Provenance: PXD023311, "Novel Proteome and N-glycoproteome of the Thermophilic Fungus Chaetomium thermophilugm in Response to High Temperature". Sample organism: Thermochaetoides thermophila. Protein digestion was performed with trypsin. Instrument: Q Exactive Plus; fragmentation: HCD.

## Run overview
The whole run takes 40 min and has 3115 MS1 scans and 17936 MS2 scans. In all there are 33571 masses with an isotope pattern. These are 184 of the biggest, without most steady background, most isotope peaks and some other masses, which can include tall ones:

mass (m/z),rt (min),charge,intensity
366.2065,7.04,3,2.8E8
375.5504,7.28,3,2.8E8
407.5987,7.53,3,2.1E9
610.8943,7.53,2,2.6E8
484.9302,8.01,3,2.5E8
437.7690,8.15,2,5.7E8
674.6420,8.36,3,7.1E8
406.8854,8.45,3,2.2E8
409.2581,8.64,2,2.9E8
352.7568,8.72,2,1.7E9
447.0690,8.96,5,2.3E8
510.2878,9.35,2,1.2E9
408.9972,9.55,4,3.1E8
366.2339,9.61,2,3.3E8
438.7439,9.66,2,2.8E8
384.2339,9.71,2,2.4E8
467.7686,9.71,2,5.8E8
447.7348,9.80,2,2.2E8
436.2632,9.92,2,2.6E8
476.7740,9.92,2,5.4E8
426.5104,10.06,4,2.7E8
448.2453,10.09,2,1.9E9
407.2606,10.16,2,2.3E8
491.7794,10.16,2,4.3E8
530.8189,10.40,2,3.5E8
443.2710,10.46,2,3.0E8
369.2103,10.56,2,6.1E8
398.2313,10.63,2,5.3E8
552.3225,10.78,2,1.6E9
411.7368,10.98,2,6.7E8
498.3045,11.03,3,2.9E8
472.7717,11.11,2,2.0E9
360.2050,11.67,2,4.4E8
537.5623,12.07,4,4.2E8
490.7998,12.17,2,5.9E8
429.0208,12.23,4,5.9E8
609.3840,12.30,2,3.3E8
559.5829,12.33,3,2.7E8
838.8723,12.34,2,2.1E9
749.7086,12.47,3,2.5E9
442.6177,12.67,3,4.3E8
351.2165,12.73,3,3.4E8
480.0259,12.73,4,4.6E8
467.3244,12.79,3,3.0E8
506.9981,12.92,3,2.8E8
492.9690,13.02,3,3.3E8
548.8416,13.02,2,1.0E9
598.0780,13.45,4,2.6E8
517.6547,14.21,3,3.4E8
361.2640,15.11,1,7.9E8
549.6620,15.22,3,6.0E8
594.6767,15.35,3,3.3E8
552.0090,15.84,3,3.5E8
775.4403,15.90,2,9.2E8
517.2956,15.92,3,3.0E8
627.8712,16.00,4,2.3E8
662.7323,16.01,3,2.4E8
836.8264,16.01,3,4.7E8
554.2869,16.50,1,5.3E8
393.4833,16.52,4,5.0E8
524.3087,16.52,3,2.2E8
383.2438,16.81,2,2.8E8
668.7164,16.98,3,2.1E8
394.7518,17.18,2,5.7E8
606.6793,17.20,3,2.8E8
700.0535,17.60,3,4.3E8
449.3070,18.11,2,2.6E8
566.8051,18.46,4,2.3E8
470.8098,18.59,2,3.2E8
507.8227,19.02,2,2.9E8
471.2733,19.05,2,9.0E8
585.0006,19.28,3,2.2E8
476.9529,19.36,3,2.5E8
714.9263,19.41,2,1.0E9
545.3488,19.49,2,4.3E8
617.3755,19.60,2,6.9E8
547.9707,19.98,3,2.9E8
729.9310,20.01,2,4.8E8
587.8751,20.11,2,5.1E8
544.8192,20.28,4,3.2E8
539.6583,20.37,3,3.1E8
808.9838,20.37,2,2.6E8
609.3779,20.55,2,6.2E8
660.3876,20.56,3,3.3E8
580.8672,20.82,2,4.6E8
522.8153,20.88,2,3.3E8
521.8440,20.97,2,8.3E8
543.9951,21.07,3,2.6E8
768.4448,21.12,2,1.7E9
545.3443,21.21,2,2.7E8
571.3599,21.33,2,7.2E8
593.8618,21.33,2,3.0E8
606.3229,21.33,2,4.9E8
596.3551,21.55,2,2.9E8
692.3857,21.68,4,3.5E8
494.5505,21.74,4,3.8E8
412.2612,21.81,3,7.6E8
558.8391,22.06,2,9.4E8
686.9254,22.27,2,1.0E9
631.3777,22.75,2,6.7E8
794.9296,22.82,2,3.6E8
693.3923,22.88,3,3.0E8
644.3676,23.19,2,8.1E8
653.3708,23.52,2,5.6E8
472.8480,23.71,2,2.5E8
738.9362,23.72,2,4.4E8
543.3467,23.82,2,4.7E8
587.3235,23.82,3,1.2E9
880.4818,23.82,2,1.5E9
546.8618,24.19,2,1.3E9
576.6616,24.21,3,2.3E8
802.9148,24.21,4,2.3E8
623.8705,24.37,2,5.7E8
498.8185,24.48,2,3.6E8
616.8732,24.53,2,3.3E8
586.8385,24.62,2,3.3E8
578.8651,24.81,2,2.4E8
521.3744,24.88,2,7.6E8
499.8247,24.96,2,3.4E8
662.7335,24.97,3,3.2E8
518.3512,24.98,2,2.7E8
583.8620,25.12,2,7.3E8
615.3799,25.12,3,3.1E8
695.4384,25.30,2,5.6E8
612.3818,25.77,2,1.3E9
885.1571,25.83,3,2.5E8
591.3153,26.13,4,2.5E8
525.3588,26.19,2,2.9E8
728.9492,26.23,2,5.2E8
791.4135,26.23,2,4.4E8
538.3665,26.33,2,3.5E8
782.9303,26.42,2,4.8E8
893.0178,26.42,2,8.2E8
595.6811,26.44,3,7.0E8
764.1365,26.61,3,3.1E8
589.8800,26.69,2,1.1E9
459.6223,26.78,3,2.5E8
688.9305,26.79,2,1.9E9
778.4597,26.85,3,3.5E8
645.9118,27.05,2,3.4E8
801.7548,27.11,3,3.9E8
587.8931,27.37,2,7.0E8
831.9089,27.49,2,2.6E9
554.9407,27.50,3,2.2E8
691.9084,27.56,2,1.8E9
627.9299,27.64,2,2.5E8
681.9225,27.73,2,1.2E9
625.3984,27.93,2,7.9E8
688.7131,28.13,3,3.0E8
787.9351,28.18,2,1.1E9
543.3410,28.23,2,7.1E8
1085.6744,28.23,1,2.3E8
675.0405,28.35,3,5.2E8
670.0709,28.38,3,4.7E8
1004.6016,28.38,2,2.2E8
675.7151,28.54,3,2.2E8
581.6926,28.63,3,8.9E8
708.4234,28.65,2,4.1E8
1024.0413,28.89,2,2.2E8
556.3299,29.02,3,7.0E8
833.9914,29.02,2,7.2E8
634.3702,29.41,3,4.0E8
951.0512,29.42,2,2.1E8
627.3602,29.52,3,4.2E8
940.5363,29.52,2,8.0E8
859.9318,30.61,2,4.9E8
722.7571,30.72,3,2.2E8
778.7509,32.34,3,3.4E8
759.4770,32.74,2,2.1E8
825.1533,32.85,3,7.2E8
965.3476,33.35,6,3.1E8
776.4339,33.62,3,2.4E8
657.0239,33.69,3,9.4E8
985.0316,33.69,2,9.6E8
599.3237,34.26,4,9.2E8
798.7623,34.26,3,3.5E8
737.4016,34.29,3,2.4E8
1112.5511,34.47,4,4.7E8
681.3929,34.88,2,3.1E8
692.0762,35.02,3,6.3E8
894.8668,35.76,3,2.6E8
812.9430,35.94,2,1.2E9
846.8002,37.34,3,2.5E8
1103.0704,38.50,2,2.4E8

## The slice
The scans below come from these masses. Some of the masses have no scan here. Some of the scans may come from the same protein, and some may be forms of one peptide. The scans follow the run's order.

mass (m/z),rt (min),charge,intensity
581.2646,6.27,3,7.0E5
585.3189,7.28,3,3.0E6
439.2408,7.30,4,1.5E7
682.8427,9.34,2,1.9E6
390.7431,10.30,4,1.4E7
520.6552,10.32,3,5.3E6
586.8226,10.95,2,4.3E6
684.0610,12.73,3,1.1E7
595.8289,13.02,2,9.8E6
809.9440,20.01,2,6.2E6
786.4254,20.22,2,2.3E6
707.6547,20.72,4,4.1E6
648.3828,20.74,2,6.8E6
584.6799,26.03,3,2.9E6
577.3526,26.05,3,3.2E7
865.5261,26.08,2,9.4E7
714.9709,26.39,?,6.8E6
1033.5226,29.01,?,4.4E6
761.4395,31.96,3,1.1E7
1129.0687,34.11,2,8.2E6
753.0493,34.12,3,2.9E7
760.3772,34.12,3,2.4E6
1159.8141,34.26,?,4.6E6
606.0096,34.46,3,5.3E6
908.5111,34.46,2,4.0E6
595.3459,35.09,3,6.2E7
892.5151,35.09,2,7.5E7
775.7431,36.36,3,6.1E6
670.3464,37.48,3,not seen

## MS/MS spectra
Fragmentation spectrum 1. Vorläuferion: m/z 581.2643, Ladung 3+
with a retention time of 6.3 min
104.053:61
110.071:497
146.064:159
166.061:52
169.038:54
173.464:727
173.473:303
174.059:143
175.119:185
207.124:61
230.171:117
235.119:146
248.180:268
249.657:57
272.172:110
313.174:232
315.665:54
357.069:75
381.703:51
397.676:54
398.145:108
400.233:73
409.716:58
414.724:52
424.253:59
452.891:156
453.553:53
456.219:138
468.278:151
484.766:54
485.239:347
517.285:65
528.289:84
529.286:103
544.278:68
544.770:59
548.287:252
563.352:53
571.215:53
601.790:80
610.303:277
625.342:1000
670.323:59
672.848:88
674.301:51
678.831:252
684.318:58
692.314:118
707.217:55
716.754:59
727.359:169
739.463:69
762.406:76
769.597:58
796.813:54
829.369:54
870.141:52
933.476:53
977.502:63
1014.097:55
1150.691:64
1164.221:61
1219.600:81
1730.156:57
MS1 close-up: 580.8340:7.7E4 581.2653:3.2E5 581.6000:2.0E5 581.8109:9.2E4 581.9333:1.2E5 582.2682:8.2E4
Putative IDs:
- [Acetyl]-MDPHNQSQHPQQPR 0.99
Matched peaks: 175.119 is y1, 272.172 is y2, 400.233 is y3, 528.289 is y4, 625.342 is y5, 313.174 is y5++, 762.406 is y6, 381.703 is y6++, 977.502 is y8, 1219.600 is y10, 610.303 is y10++, 678.831 is y11++, 452.891 is y11+++, 727.359 is y12++, 485.239 is y12+++, 174.059 is b1, 544.278 is y9-H2O++, 544.770 is y9-NH3++, 601.790 is y10-NH3++, 670.323 is y11-NH3++, 146.064 is a1, 207.124 is internal PH-CO, 235.119 is internal PH, 692.314 is internal PHNQSQ, 104.053 is M immonium, 110.071 is H immonium

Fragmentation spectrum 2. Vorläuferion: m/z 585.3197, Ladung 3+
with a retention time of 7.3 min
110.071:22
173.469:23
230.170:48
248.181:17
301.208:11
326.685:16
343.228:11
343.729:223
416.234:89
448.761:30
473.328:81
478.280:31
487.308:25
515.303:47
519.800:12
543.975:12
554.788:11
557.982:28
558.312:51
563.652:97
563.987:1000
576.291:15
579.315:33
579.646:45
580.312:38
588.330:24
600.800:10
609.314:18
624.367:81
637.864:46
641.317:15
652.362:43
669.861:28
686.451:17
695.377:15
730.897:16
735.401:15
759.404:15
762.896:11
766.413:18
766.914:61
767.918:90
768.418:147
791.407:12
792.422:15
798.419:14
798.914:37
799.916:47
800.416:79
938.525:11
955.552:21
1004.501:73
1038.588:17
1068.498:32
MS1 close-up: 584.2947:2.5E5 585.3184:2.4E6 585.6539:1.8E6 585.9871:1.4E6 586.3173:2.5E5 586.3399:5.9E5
Putative IDs:
- [TMT6plex]-ADVHM[Oxidation]GPDGRPK[TMT6plex] 0.99
Matched peaks: 473.328 is y2, 686.451 is y4, 343.729 is y4++, 955.552 is y7, 478.280 is y7++, 669.861 is y10++, 301.208 is b1, 416.234 is b2, 515.303 is b3, 652.362 is b4, 326.685 is b4++, 1068.498 is b8, 641.317 is b10++, 938.525 is y7-NH3, 1038.588 is y8-CH4SO, 637.864 is y10-CH4SO++, 735.401 is b5-CH4SO, 792.422 is b6-CH4SO, 1004.501 is b8-CH4SO, 487.308 is a3, 624.367 is a4, 563.987 is prec-CH4SO+++, 579.315 is prec-H2O+++, 579.646 is prec-NH3+++, 110.071 is H immonium, 230.170 is intact tag

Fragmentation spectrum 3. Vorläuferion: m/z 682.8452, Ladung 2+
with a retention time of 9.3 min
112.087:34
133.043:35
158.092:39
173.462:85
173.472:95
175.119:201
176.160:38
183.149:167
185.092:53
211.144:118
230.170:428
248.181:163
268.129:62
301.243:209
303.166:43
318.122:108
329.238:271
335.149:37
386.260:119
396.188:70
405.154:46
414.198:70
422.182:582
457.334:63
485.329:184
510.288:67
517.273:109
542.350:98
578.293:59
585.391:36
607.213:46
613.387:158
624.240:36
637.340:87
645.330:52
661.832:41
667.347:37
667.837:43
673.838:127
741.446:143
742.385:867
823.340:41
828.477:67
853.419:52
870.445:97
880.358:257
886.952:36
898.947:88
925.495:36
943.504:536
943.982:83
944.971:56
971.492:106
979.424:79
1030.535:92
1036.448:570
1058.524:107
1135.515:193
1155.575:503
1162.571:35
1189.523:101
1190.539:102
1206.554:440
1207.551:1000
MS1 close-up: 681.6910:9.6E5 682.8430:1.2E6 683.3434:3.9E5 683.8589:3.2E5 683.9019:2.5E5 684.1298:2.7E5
Putative IDs:
- [TMT6plex]-VGVGAQSDSC[Carbamidomethyl]R 0.99
Matched peaks: 175.119 is y1, 335.149 is y2, 422.182 is y3, 624.240 is y5, 823.340 is y7, 880.358 is y8, 979.424 is y9, 1036.448 is y10, 329.238 is b1, 386.260 is b2, 485.329 is b3, 542.350 is b4, 613.387 is b5, 741.446 is b6, 828.477 is b7, 943.504 is b8, 1030.535 is b9, 158.092 is y1-NH3, 318.122 is y2-NH3, 405.154 is y3-NH3, 607.213 is y5-NH3, 925.495 is b8-H2O, 301.243 is a1, 457.334 is a3, 585.391 is a5, 673.838 is prec-H2O++, 112.087 is R-NH3 immonium, 133.043 is C(cam) immonium, 230.170 is intact tag

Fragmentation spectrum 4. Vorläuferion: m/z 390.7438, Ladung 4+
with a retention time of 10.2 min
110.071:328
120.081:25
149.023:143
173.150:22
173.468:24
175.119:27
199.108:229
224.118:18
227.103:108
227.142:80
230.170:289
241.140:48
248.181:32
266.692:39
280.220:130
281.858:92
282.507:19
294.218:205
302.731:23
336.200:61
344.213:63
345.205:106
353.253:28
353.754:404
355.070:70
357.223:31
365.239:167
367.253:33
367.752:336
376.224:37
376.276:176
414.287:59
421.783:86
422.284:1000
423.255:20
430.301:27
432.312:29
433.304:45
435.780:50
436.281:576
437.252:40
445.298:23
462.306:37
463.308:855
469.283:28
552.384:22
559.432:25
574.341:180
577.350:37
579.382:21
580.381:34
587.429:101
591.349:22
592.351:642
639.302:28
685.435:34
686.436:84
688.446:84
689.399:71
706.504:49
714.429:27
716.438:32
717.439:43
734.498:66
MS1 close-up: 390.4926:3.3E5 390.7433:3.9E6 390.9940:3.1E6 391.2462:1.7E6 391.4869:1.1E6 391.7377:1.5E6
Putative IDs:
- [TMT6plex]-K[TMT6plex]FHPESK[TMT6plex] 0.99
Matched peaks: 376.276 is y1, 463.308 is y2, 592.351 is y3, 689.399 is y4, 345.205 is y4++, 587.429 is b1, 294.218 is b1++, 734.498 is b2, 367.752 is b2++, 436.281 is b3++, 445.298 is y2-H2O, 574.341 is y3-H2O, 336.200 is y4-H2O++, 559.432 is a1, 706.504 is a2, 199.108 is internal PE-CO, 227.103 is internal PE, 110.071 is H immonium, 120.081 is F immonium, 230.170 is intact tag

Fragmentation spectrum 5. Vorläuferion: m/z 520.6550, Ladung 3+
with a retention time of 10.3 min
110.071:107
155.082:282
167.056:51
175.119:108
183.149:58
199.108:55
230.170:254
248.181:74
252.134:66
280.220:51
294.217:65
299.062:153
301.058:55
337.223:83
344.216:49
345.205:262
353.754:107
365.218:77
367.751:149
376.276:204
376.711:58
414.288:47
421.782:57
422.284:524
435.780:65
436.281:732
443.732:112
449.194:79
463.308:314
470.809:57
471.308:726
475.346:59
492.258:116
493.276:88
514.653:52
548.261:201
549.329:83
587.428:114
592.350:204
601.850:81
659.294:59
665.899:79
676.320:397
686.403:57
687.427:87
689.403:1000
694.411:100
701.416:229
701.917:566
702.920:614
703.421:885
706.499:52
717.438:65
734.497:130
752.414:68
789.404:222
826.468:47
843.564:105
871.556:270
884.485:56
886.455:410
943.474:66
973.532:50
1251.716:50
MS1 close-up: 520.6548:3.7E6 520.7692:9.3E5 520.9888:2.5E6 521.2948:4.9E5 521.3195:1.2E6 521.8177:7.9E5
Same neutral mass as scan 4, at another charge and at about the same time. The peaks in common include that scan's b2, b2++, b3++, y1, y2, y3, y4 and y4++.
Putative IDs:
- [TMT6plex]-K[TMT6plex]FHPESK[TMT6plex] 0.99
Matched peaks: 376.276 is y1, 463.308 is y2, 592.350 is y3, 689.403 is y4, 345.205 is y4++, 826.468 is y5, 973.532 is y6, 587.428 is b1, 294.217 is b1++, 734.497 is b2, 367.751 is b2++, 871.556 is b3, 436.281 is b3++, 549.329 is b5++, 706.499 is a2, 843.564 is a3, 514.653 is prec-H2O+++, 110.071 is H immonium, 230.170 is intact tag

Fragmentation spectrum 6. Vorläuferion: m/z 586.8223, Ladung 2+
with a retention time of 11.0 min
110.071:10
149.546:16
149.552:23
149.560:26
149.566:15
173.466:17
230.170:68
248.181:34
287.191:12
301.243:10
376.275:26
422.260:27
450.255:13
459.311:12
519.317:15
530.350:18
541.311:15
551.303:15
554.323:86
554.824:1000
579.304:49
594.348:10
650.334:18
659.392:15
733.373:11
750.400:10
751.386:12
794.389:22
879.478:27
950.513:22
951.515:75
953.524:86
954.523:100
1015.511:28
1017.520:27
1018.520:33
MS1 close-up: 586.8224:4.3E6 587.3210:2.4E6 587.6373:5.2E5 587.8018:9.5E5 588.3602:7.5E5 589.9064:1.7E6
Putative IDs: not identified

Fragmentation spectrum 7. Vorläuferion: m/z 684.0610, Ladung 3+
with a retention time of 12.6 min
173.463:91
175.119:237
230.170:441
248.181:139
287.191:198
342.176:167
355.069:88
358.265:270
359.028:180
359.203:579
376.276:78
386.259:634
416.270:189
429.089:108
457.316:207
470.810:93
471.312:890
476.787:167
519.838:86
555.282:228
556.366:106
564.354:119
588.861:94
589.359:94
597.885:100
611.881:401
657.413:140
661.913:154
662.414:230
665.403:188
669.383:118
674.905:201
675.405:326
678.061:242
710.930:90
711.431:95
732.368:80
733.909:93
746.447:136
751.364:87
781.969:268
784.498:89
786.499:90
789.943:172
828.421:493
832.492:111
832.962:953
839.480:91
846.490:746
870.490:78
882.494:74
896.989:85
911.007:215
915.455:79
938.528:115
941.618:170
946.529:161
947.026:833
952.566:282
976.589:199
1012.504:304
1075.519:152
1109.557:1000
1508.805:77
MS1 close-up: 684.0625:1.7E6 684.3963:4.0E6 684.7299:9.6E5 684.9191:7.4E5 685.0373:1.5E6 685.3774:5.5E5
Putative IDs:
- [TMT6plex]-GVPTK[TMT6plex]PPSPTAAEPSR 0.99
Matched peaks: 175.119 is y1, 359.203 is y3, 828.421 is y8, 915.455 is y9, 1012.504 is y10, 1109.557 is y11, 555.282 is y11++, 733.909 is y12++, 832.962 is y14++, 882.494 is y15++, 287.191 is b1, 386.259 is b2, 941.618 is b5, 471.312 is b5++, 519.838 is b6++, 611.881 is b8++, 710.930 is b10++, 746.447 is b11++, 781.969 is b12++, 846.490 is b13++, 938.528 is b15++, 342.176 is y3-NH3, 358.265 is a2, 678.061 is prec-H2O+++, 556.366 is internal PTK[TMT6plex], 230.170 is intact tag, 711.431 is b10++ isotope

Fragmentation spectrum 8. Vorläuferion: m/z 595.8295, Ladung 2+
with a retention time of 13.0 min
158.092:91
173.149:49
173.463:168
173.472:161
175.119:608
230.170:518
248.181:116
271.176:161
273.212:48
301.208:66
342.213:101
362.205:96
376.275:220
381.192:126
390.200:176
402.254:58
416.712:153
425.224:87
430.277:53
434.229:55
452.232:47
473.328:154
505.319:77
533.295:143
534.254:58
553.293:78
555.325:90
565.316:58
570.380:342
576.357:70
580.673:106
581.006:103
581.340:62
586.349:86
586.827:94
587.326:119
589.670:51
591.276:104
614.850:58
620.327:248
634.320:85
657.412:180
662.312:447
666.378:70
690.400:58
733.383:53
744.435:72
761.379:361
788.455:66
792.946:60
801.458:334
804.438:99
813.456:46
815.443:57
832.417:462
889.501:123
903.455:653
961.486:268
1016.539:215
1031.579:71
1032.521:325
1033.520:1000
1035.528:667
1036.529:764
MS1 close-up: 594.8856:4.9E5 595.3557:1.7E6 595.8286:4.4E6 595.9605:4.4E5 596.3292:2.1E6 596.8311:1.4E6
Putative IDs:
- [TMT6plex]-C[Carbamidomethyl]GSGAVAALR 0.99
Matched peaks: 175.119 is y1, 430.277 is y4, 744.435 is y8, 801.458 is y9, 390.200 is b1, 534.254 is b3, 591.276 is b4, 662.312 is b5, 761.379 is b6, 832.417 is b7, 903.455 is b8, 1016.539 is b9, 158.092 is y1-NH3, 271.176 is y2-NH3, 342.213 is y3-NH3, 362.205 is a1, 634.320 is a5, 733.383 is a6, 586.827 is prec-H2O++, 230.170 is intact tag, 587.326 is prec-H2O++ isotope
Likely co-fragmented peptide: [TMT6plex]-ATMSPPK[TMT6plex] (2+, m/z 595.35): 376.275 is y1, 402.254 is b2, 473.328 is y2, 533.295 is b3, 570.380 is y3, 620.327 is b4, 657.412 is y4, 788.455 is y5, 889.501 is y6

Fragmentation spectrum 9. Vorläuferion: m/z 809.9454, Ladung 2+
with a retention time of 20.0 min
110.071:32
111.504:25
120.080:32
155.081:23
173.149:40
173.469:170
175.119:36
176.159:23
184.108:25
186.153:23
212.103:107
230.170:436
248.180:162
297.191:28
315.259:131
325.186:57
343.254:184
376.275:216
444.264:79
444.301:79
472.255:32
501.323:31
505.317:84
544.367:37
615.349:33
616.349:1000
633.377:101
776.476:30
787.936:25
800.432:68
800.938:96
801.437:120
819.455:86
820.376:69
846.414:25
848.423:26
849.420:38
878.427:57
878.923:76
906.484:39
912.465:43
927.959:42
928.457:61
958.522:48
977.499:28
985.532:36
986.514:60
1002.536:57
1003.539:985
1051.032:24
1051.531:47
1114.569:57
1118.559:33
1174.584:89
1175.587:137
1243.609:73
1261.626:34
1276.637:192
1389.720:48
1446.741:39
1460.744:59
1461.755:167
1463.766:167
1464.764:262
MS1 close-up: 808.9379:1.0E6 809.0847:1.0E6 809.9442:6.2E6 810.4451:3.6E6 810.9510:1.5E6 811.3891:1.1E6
Putative IDs:
- [TMT6plex]-ITGDPSWQEK[TMT6plex] 0.99
Matched peaks: 376.275 is y1, 505.317 is y2, 633.377 is y3, 819.455 is y4, 906.484 is y5, 1003.539 is y6, 1118.559 is y7, 1175.587 is y8, 1276.637 is y9, 343.254 is b1, 444.301 is b2, 501.323 is b3, 616.349 is b4, 800.432 is b6, 986.514 is b7, 1114.569 is b8, 1243.609 is b9, 985.532 is y6-H2O, 315.259 is a1, 958.522 is a7, 800.938 is prec-H2O++, 801.437 is prec-NH3++, 230.170 is intact tag

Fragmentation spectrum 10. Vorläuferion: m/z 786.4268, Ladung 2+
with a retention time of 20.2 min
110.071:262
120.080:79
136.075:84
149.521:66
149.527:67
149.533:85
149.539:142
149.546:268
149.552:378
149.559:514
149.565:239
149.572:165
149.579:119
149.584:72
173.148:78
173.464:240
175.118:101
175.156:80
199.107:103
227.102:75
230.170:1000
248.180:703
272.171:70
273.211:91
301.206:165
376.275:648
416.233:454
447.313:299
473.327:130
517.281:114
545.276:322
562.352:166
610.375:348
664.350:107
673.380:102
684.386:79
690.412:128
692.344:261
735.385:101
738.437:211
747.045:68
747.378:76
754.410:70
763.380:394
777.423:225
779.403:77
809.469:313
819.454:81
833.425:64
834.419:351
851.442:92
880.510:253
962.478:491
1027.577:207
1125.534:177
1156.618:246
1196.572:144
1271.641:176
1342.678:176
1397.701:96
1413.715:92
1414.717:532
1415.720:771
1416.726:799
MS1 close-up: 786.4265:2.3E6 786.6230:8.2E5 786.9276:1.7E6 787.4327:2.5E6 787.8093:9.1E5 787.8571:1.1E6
Putative IDs:
- [TMT6plex]-ADEFAAQYAK[TMT6plex] 0.99
Matched peaks: 376.275 is y1, 447.313 is y2, 610.375 is y3, 738.437 is y4, 809.469 is y5, 880.510 is y6, 1027.577 is y7, 1156.618 is y8, 1271.641 is y9, 301.206 is b1, 416.233 is b2, 545.276 is b3, 692.344 is b4, 763.380 is b5, 834.419 is b6, 962.478 is b7, 1125.534 is b8, 1196.572 is b9, 273.211 is a1, 517.281 is a3, 664.350 is a4, 735.385 is a5, 777.423 is prec-H2O++, 120.080 is F immonium, 136.075 is Y immonium, 230.170 is intact tag

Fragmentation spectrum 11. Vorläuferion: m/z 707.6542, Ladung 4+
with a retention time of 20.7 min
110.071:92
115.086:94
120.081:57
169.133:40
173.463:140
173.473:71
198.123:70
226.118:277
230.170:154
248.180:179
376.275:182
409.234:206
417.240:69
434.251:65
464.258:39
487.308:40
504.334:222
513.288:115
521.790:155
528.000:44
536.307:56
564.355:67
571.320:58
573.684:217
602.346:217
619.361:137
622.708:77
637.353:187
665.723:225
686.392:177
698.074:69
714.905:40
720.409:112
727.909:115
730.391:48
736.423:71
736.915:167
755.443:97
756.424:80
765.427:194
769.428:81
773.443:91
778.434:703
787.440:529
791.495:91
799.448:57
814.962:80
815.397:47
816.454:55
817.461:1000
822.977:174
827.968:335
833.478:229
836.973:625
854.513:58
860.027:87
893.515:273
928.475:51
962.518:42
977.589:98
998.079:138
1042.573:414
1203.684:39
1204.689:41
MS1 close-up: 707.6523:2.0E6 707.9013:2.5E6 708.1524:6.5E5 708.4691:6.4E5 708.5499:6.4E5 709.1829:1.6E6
Putative IDs:
- [TMT6plex]-MLRPHIPEPATTVIPQPTDQK[TMT6plex] 0.99
Matched peaks: 376.275 is y1, 504.334 is y2, 619.361 is y3, 720.409 is y4, 817.461 is y5, 409.234 is y5++, 1042.573 is y7, 521.790 is y7++, 977.589 is b6, 1203.684 is b8, 602.346 is b8++, 434.251 is b9+++, 686.392 is b10++, 736.915 is b11++, 787.440 is b12++, 836.973 is b13++, 893.515 is b14++, 487.308 is y2-NH3, 799.448 is y5-H2O, 464.258 is y6-H2O++, 727.909 is b11-H2O++, 778.434 is b12-H2O++, 827.968 is b13-H2O++, 198.123 is internal PQ-CO, 226.118 is internal PQ, 110.071 is H immonium, 230.170 is intact tag, 1204.689 is b8 isotope

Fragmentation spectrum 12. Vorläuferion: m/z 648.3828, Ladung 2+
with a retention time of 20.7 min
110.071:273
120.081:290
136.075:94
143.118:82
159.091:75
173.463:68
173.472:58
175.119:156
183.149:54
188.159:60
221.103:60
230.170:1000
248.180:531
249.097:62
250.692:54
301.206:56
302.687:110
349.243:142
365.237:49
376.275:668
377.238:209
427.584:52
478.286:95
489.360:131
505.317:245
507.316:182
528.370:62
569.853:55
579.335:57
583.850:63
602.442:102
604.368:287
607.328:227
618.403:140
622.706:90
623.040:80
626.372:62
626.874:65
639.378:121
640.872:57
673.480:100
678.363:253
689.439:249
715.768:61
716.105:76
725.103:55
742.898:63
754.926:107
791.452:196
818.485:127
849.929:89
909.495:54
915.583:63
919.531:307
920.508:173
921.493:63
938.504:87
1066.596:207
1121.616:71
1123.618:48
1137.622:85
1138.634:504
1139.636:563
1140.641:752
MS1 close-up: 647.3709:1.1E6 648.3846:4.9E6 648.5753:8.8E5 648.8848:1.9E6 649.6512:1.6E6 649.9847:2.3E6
Putative IDs:
- [TMT6plex]-FTEAIEK[TMT6plex] 0.99
Matched peaks: 376.275 is y1, 505.317 is y2, 618.403 is y3, 689.439 is y4, 818.485 is y5, 919.531 is y6, 377.238 is b1, 478.286 is b2, 607.328 is b3, 678.363 is b4, 791.452 is b5, 349.243 is a1, 579.335 is a3, 639.378 is prec-H2O++, 120.081 is F immonium, 230.170 is intact tag

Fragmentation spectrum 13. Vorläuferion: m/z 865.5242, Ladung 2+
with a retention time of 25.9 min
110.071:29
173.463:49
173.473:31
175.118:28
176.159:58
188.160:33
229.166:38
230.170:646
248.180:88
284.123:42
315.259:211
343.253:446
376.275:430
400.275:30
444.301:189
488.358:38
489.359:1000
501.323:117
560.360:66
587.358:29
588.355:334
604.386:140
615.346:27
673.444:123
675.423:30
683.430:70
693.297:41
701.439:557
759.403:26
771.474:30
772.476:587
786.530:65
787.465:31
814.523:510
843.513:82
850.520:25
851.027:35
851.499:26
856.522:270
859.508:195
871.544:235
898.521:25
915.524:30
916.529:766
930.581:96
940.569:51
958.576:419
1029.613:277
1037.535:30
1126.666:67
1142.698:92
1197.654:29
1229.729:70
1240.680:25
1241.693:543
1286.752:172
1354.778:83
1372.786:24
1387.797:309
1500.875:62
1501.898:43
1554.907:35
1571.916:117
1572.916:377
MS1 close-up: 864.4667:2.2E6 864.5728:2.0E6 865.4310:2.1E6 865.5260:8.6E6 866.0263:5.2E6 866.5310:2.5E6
Putative IDs:
- [TMT6plex]-ITGSLIGSPADIK[TMT6plex] 0.99
Matched peaks: 376.275 is y1, 489.359 is y2, 604.386 is y3, 675.423 is y4, 772.476 is y5, 859.508 is y6, 916.529 is y7, 1029.613 is y8, 1142.698 is y9, 1229.729 is y10, 1286.752 is y11, 1387.797 is y12, 343.253 is b1, 444.301 is b2, 501.323 is b3, 588.355 is b4, 701.439 is b5, 814.523 is b6, 871.544 is b7, 958.576 is b8, 1126.666 is b10, 1241.693 is b11, 1354.778 is b12, 587.358 is y3-NH3, 898.521 is y7-H2O, 683.430 is b5-H2O, 940.569 is b8-H2O, 315.259 is a1, 560.360 is a4, 673.444 is a5, 786.530 is a6, 930.581 is a8, 856.522 is prec-H2O++, 284.123 is internal PAD, 230.170 is intact tag

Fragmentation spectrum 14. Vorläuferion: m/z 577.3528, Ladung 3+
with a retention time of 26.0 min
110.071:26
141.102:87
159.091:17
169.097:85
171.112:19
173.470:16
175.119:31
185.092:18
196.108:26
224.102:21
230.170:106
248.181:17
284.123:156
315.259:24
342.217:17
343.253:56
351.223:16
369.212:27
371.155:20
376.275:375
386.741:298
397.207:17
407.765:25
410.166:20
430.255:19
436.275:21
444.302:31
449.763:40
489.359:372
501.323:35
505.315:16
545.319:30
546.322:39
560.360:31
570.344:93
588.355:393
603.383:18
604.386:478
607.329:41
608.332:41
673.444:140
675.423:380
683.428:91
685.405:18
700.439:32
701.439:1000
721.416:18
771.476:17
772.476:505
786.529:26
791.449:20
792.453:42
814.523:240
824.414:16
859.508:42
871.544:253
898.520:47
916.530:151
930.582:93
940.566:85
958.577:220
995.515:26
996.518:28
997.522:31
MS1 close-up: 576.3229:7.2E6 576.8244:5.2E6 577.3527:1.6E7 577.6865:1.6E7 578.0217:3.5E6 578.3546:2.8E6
The same neutral mass as scan 13, at another charge and at about the same time. The peaks in common include scan 13's b8, y1, y2, y3, y4, y5, y6 and y7.
Putative IDs:
- [TMT6plex]-ITGSLIGSPADIK[TMT6plex] 0.99
Matched peaks: 376.275 is y1, 489.359 is y2, 604.386 is y3, 675.423 is y4, 772.476 is y5, 386.741 is y5++, 859.508 is y6, 430.255 is y6++, 916.530 is y7, 343.253 is b1, 444.302 is b2, 501.323 is b3, 588.355 is b4, 701.439 is b5, 814.523 is b6, 871.544 is b7, 958.577 is b8, 898.520 is y7-H2O, 449.763 is y7-H2O++, 570.344 is b4-H2O, 683.428 is b5-H2O, 940.566 is b8-H2O, 315.259 is a1, 560.360 is a4, 673.444 is a5, 786.529 is a6, 930.582 is a8, 141.102 is internal PA-CO, 169.097 is internal PA, 171.112 is internal IG, 185.092 is internal SP, 284.123 is internal PAD, 371.155 is internal SPAD, 397.207 is internal PADI, 230.170 is intact tag

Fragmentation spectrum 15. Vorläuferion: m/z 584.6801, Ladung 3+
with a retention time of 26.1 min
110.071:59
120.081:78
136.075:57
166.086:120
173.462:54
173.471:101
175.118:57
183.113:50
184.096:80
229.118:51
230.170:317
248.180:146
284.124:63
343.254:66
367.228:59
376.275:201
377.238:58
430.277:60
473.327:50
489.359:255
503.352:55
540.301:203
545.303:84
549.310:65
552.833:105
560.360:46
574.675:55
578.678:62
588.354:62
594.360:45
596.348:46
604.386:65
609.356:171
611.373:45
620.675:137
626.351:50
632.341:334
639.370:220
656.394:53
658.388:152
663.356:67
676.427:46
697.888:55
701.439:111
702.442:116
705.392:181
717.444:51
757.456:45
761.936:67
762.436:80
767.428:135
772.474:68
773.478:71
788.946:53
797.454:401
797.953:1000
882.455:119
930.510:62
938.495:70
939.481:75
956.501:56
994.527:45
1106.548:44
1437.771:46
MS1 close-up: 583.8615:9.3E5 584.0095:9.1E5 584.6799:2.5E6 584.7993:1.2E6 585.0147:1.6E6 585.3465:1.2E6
Putative IDs: not identified

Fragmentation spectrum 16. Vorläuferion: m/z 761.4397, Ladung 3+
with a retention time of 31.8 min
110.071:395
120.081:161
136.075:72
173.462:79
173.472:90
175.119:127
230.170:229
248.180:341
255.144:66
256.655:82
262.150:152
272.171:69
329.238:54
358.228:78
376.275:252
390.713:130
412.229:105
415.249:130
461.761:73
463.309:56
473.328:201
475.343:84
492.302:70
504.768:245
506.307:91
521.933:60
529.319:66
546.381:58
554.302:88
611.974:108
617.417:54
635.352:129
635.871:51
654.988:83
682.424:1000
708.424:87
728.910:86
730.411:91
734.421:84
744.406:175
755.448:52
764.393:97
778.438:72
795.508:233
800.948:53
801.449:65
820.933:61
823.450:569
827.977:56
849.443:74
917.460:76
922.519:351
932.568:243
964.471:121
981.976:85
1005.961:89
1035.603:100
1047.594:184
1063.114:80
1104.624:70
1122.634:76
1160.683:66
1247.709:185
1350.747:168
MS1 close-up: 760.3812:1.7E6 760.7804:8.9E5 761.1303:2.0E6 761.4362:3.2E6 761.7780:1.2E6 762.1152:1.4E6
Putative IDs:
- [TMT6plex]-QGPPVDVISIDHLPSLLPR 0.99
Matched peaks: 175.119 is y1, 272.171 is y2, 682.424 is y6, 795.508 is y7, 932.568 is y8, 1047.594 is y9, 1160.683 is y10, 1247.709 is y11, 358.228 is b1, 415.249 is b2, 708.424 is b5, 823.450 is b6, 922.519 is b7, 1035.603 is b8, 1122.634 is b9, 1350.747 is b11, 744.406 is b12++, 800.948 is b13++, 255.144 is y2-NH3, 1104.624 is b9-H2O, 110.071 is H immonium, 230.170 is intact tag, 801.449 is b13++ isotope

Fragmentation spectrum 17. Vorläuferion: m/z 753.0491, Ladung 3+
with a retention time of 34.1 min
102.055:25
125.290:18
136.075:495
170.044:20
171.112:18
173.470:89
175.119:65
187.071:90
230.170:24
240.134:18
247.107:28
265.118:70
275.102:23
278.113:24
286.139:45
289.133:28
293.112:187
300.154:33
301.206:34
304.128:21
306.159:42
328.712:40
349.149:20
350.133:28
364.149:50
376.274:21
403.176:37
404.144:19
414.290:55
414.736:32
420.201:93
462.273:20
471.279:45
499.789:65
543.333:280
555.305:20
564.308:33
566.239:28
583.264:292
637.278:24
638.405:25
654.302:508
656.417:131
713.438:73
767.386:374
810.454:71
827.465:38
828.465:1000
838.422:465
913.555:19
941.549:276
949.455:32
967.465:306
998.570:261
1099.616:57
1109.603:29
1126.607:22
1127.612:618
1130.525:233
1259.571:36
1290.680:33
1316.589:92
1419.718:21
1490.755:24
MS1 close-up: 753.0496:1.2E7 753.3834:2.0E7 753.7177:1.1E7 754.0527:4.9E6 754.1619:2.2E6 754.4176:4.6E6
Putative IDs:
- [TMT6plex]-ALELGDLGEYEALAYNMR 0.99
Matched peaks: 175.119 is y1, 306.159 is y2, 420.201 is y3, 583.264 is y4, 654.302 is y5, 767.386 is y6, 838.422 is y7, 967.465 is y8, 1130.525 is y9, 1259.571 is y10, 1316.589 is y11, 301.206 is b1, 414.290 is b2, 543.333 is b3, 656.417 is b4, 713.438 is b5, 828.465 is b6, 941.549 is b7, 998.570 is b8, 1127.612 is b9, 1290.680 is b10, 1419.718 is b11, 1490.755 is b12, 289.133 is y2-NH3, 403.176 is y3-NH3, 566.239 is y4-NH3, 637.278 is y5-NH3, 949.455 is y8-H2O, 638.405 is b4-H2O, 810.454 is b6-H2O, 1109.603 is b9-H2O, 913.555 is a7, 1099.616 is a9, 171.112 is internal LG, 187.071 is internal GE, 265.118 is internal EY-CO, 275.102 is internal EY-H2O, 278.113 is internal YN, 286.139 is internal LGD, 293.112 is internal EY, 300.154 is internal ELG, 349.149 is internal AYN, 350.133 is internal GEY, 364.149 is internal YEA, 102.055 is E immonium, 136.075 is Y immonium, 230.170 is intact tag

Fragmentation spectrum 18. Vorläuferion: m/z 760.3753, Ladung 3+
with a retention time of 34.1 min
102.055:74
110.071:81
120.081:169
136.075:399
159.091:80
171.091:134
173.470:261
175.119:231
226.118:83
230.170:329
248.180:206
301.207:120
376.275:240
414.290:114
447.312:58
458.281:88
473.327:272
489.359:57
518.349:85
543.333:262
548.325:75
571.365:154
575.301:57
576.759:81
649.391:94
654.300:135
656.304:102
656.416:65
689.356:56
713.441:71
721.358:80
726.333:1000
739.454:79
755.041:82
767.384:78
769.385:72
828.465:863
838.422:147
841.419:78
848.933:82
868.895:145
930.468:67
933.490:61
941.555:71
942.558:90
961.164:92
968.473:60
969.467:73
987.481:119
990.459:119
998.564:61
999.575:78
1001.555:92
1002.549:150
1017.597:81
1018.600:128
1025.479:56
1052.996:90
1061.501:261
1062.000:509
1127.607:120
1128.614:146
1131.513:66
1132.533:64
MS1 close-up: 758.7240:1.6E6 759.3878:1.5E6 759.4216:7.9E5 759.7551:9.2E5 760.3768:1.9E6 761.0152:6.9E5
Relative to scan 17, this peptide measures about 21.98 Da heavier. The peaks in common include scan 17's b6, b7, b8, b9, y1, y5, y6 and y7.
Putative IDs:
- [TMT6plex]-ALELGDLGEYEALAYNMR plus a sodium ion in place of a proton (+21.982 Da), site not determined 0.90
Matched peaks: 175.119 is y1, 654.300 is y5, 767.384 is y6, 838.422 is y7, 576.759 is y9++, 726.333 is y12++, 868.895 is y15++, 301.207 is b1, 414.290 is b2, 543.333 is b3, 656.416 is b4, 713.441 is b5, 828.465 is b6, 941.555 is b7, 998.564 is b8, 1127.607 is b9, 102.055 is E immonium, 136.075 is Y immonium, 230.170 is intact tag, 1128.614 is b9 isotope

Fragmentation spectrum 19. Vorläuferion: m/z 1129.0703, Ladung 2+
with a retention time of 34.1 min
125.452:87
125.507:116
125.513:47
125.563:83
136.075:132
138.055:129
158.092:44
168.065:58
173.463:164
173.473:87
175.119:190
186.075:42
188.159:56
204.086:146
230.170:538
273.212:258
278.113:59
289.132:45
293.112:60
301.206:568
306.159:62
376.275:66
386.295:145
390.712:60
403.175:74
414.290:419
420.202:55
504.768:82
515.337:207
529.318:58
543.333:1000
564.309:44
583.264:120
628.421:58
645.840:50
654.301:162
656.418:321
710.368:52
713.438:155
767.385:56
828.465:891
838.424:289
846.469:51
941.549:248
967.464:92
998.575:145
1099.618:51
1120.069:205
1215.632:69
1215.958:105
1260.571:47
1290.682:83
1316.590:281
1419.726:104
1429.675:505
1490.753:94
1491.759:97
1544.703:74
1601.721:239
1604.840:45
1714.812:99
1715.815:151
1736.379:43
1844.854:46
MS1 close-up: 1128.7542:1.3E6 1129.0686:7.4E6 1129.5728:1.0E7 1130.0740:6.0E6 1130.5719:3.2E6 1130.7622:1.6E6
Same neutral mass as scan 17, in a different charge state and at about the same time. Shared peaks include scan 17's y2, y3, y4, y5, y6, y7, y8 and y11.
Putative IDs:
- [TMT6plex]-ALELGDLGEYEALAYNMR 0.99
Matched peaks: 175.119 is y1, 306.159 is y2, 420.202 is y3, 583.264 is y4, 654.301 is y5, 767.385 is y6, 838.424 is y7, 967.464 is y8, 1316.590 is y11, 1429.675 is y12, 1544.703 is y13, 1601.721 is y14, 1714.812 is y15, 301.206 is b1, 414.290 is b2, 543.333 is b3, 656.418 is b4, 713.438 is b5, 828.465 is b6, 941.549 is b7, 998.575 is b8, 1290.682 is b10, 1419.726 is b11, 1490.753 is b12, 158.092 is y1-NH3, 289.132 is y2-NH3, 403.175 is y3-NH3, 273.212 is a1, 386.295 is a2, 515.337 is a3, 628.421 is a4, 1120.069 is prec-H2O++, 278.113 is internal YN, 293.112 is internal EY, 136.075 is Y immonium, 230.170 is intact tag, 1491.759 is b12 isotope, 1715.815 is y15 isotope

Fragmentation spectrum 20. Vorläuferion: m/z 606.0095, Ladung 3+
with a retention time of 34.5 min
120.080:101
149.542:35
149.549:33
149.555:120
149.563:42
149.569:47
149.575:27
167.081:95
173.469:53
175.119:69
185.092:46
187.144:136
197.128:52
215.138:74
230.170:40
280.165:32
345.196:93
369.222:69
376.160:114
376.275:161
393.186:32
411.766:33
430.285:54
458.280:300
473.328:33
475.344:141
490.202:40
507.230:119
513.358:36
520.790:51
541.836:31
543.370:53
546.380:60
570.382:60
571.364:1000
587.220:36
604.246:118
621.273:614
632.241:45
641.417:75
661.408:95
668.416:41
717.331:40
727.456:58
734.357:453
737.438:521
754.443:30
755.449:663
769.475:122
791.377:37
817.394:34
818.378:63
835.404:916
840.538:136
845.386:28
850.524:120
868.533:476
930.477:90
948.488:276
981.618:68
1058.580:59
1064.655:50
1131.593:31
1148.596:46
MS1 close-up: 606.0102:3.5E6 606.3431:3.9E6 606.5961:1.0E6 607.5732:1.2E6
Putative IDs:
- [TMT6plex]-DLLPSLLTLNNW[Dioxidation]R 0.90
Matched peaks: 175.119 is y1, 393.186 is y2, 507.230 is y3, 621.273 is y4, 734.357 is y5, 835.404 is y6, 948.488 is y7, 1148.596 is y9, 345.196 is b1, 458.280 is b2, 571.364 is b3, 668.416 is b4, 755.449 is b5, 868.533 is b6, 981.618 is b7, 376.160 is y2-NH3, 490.202 is y3-NH3, 604.246 is y4-NH3, 717.331 is y5-NH3, 817.394 is y6-H2O, 818.378 is y6-NH3, 930.477 is y7-H2O, 737.438 is b5-H2O, 850.524 is b6-H2O, 1064.655 is b8-H2O, 430.285 is a2, 543.370 is a3, 727.456 is a5, 840.538 is a6, 167.081 is internal PS-H2O, 185.092 is internal PS, 187.144 is internal LT-CO, 197.128 is internal LT-H2O, 215.138 is internal LT, 230.170 is intact tag

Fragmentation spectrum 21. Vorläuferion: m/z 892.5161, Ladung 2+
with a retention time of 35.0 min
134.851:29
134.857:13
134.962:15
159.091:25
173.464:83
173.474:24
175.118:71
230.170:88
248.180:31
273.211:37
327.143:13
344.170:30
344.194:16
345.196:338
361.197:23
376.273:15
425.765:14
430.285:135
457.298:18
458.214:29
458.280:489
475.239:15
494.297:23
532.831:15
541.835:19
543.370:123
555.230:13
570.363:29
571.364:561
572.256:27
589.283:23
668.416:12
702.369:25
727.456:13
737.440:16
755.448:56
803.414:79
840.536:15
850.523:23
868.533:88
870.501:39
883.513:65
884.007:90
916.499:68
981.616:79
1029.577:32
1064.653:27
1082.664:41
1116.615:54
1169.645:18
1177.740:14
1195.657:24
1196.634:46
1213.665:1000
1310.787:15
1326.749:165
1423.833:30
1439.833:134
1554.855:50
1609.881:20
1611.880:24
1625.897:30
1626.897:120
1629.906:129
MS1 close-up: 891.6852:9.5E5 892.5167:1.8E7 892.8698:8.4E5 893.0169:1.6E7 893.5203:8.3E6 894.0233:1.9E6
Against scan 20, the neutral mass is about 31.99 Da lighter. The peaks in common include that scan's b1, b2, b3, b4, b5, b6, b7 and y1. Moved by the same mass: scan 20's y2 to 361.197, y3 to 475.239, y4 to 589.283, y5 to 702.369, y6 to 803.414.
Putative IDs:
- [TMT6plex]-DLLPSLLTLNNWR 0.99
Matched peaks: 175.118 is y1, 361.197 is y2, 475.239 is y3, 589.283 is y4, 702.369 is y5, 803.414 is y6, 916.499 is y7, 1029.577 is y8, 1116.615 is y9, 1213.665 is y10, 1326.749 is y11, 1439.833 is y12, 345.196 is b1, 458.280 is b2, 571.364 is b3, 668.416 is b4, 755.448 is b5, 868.533 is b6, 981.616 is b7, 1082.664 is b8, 1423.833 is b11, 344.170 is y2-NH3, 458.214 is y3-NH3, 572.256 is y4-NH3, 1195.657 is y10-H2O, 1196.634 is y10-NH3, 737.440 is b5-H2O, 850.523 is b6-H2O, 1064.653 is b8-H2O, 1177.740 is b9-H2O, 430.285 is a2, 543.370 is a3, 727.456 is a5, 840.536 is a6, 883.513 is prec-H2O++, 884.007 is prec-NH3++, 159.091 is W immonium, 230.170 is intact tag

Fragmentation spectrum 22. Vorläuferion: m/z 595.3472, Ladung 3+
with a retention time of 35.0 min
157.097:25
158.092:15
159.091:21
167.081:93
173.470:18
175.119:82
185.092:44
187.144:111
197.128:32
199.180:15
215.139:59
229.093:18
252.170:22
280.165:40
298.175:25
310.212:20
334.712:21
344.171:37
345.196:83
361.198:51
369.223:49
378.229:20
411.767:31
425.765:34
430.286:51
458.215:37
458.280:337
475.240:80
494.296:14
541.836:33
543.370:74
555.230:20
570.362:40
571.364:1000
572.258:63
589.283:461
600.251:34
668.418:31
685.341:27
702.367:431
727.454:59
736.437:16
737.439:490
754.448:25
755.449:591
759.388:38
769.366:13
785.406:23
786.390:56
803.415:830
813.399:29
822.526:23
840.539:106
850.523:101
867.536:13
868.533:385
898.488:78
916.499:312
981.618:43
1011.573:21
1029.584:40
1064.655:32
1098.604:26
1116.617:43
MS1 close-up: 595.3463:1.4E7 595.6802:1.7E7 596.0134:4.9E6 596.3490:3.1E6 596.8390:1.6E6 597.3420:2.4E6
The same neutral mass as scan 21, in a different charge state and at about the same time. Shared peaks include scan 21's y2, y3, y4, y5, y6, y7, y8 and y9.
Putative IDs:
- [TMT6plex]-DLLPSLLTLNNWR 0.99
Matched peaks: 175.119 is y1, 361.198 is y2, 475.240 is y3, 589.283 is y4, 702.367 is y5, 803.415 is y6, 916.499 is y7, 1029.584 is y8, 1116.617 is y9, 345.196 is b1, 458.280 is b2, 571.364 is b3, 668.418 is b4, 755.449 is b5, 868.533 is b6, 981.618 is b7, 158.092 is y1-NH3, 344.171 is y2-NH3, 458.215 is y3-NH3, 572.258 is y4-NH3, 685.341 is y5-NH3, 785.406 is y6-H2O, 786.390 is y6-NH3, 898.488 is y7-H2O, 1011.573 is y8-H2O, 1098.604 is y9-H2O, 737.439 is b5-H2O, 850.523 is b6-H2O, 1064.655 is b8-H2O, 430.286 is a2, 543.370 is a3, 727.454 is a5, 840.539 is a6, 157.097 is internal PS-CO, 167.081 is internal PS-H2O, 185.092 is internal PS, 187.144 is internal LT-CO, 197.128 is internal LT-H2O, 215.139 is internal LT, 229.093 is internal NN, 280.165 is internal LPS-H2O, 298.175 is internal LPS, 159.091 is W immonium

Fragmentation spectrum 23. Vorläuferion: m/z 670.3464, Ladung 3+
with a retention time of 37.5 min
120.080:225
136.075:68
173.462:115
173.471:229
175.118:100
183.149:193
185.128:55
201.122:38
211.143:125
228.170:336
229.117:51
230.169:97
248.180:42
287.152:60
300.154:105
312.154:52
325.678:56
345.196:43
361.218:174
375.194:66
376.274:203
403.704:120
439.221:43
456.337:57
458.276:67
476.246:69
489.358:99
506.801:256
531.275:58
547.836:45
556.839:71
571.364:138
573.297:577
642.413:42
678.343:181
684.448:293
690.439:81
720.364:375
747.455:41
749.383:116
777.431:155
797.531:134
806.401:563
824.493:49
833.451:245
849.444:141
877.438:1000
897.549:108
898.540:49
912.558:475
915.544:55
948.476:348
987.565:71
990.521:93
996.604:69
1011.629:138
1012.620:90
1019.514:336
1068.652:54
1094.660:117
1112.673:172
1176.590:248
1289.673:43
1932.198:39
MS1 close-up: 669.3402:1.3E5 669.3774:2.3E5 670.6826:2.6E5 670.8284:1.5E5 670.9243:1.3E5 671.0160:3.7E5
Putative IDs:
- [TMT6plex]-DWFAGAIADLFPDVSR 0.99
Matched peaks: 175.118 is y1, 361.218 is y3, 476.246 is y4, 573.297 is y5, 287.152 is y5++, 720.364 is y6, 833.451 is y7, 948.476 is y8, 1019.514 is y9, 345.196 is b1, 531.275 is b2, 678.343 is b3, 749.383 is b4, 806.401 is b5, 877.438 is b6, 990.521 is b7, 1176.590 is b9, 1289.673 is b10, 849.444 is a6, 185.128 is internal AI, 201.122 is internal DL-CO, 229.117 is internal DL, 300.154 is internal IAD, 312.154 is internal PDV, 120.080 is F immonium, 230.169 is intact tag

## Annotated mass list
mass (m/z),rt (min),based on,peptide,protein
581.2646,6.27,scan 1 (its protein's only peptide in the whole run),[Acetyl]-MDPHNQSQHPQQPR,Core Histone H2A/H2B/H3 domain-containing protein (G0S4E4) (rests on one peptide)
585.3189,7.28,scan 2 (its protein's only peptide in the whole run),[TMT6plex]-ADVHM[Oxidation]GPDGRPK[TMT6plex],RRM domain-containing protein (G0SB16) (rests on one peptide)
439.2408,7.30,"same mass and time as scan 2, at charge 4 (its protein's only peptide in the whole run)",[TMT6plex]-ADVHM[Oxidation]GPDGRPK[TMT6plex],RRM domain-containing protein (G0SB16) (rests on one peptide)
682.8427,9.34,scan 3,[TMT6plex]-VGVGAQSDSC[Carbamidomethyl]R,alcohol dehydrogenase (NADP(+)) (G0RYU3)
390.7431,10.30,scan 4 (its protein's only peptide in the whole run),[TMT6plex]-K[TMT6plex]FHPESK[TMT6plex],S-adenosyl-L-methionine-dependent methyltransferase (G0S7Y2) (rests on one peptide)
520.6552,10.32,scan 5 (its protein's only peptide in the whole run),[TMT6plex]-K[TMT6plex]FHPESK[TMT6plex],S-adenosyl-L-methionine-dependent methyltransferase (G0S7Y2) (rests on one peptide)
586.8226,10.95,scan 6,no label,-
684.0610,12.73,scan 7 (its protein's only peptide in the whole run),[TMT6plex]-GVPTK[TMT6plex]PPSPTAAEPSR,DUF155 domain-containing protein (G0S280) (rests on one peptide)
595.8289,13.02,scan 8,[TMT6plex]-C[Carbamidomethyl]GSGAVAALR,"Saccharopine dehydrogenase [NAD(+), L-lysine-forming] (G0SF14)"
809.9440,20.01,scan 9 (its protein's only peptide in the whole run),[TMT6plex]-ITGDPSWQEK[TMT6plex],"alpha-1,2-Mannosidase (G0S2A6) (rests on one peptide)"
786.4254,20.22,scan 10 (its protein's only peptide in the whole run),[TMT6plex]-ADEFAAQYAK[TMT6plex],"uS12 prolyl 3,4-dihydroxylase (G0RZI8) (rests on one peptide)"
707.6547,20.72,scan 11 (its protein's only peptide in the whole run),[TMT6plex]-MLRPHIPEPATTVIPQPTDQK[TMT6plex],Methyltransferase domain-containing protein (G0SH32) (rests on one peptide)
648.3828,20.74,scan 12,[TMT6plex]-FTEAIEK[TMT6plex],Mitochondrial import receptor subunit-like protein (G0SE88)
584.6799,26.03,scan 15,no label,-
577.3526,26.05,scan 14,[TMT6plex]-ITGSLIGSPADIK[TMT6plex],alcohol dehydrogenase (NADP(+)) (G0RYU3)
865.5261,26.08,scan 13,[TMT6plex]-ITGSLIGSPADIK[TMT6plex],alcohol dehydrogenase (NADP(+)) (G0RYU3)
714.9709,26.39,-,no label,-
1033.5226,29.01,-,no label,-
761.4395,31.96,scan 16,[TMT6plex]-QGPPVDVISIDHLPSLLPR,"Saccharopine dehydrogenase [NAD(+), L-lysine-forming] (G0SF14)"
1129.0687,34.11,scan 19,[TMT6plex]-ALELGDLGEYEALAYNMR,Mitochondrial import receptor subunit-like protein (G0SE88)
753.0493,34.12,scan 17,[TMT6plex]-ALELGDLGEYEALAYNMR,Mitochondrial import receptor subunit-like protein (G0SE88)
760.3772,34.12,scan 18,"[TMT6plex]-ALELGDLGEYEALAYNMR plus a sodium ion in place of a proton (+21.982 Da), site not determined",Mitochondrial import receptor subunit-like protein (G0SE88)
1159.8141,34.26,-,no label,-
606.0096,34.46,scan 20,[TMT6plex]-DLLPSLLTLNNW[Dioxidation]R,"Saccharopine dehydrogenase [NAD(+), L-lysine-forming] (G0SF14)"
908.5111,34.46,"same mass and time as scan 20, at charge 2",[TMT6plex]-DLLPSLLTLNNW[Dioxidation]R,"Saccharopine dehydrogenase [NAD(+), L-lysine-forming] (G0SF14)"
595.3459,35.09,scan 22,[TMT6plex]-DLLPSLLTLNNWR,"Saccharopine dehydrogenase [NAD(+), L-lysine-forming] (G0SF14)"
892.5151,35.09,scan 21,[TMT6plex]-DLLPSLLTLNNWR,"Saccharopine dehydrogenase [NAD(+), L-lysine-forming] (G0SF14)"
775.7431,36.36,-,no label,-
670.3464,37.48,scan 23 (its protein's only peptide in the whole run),[TMT6plex]-DWFAGAIADLFPDVSR,Putative 20S pre-rRNA protein (G0SA85) (rests on one peptide)

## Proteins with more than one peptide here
- Scans 3, 13 and 14: 2 peptides of alcohol dehydrogenase (NADP(+)) (CTHT_0000590, G0RYU3, Chaetomium thermophilum). These scans cover residues 93-103 and 304-316 of its 367 residues.
- Scans 8, 16, 20, 21 and 22: 3 peptides of Saccharopine dehydrogenase [NAD(+), L-lysine-forming] (CTHT_0060440, G0SF14, Chaetomium thermophilum). These scans cover residues 203-212, 327-345 and 354-366 of its 392 residues.
- Scans 12, 17, 18 and 19: 2 peptides of Mitochondrial import receptor subunit-like protein (CTHT_0062880, G0SE88, Chaetomium thermophilum). These scans cover residues 324-341 and 487-493 of its 617 residues.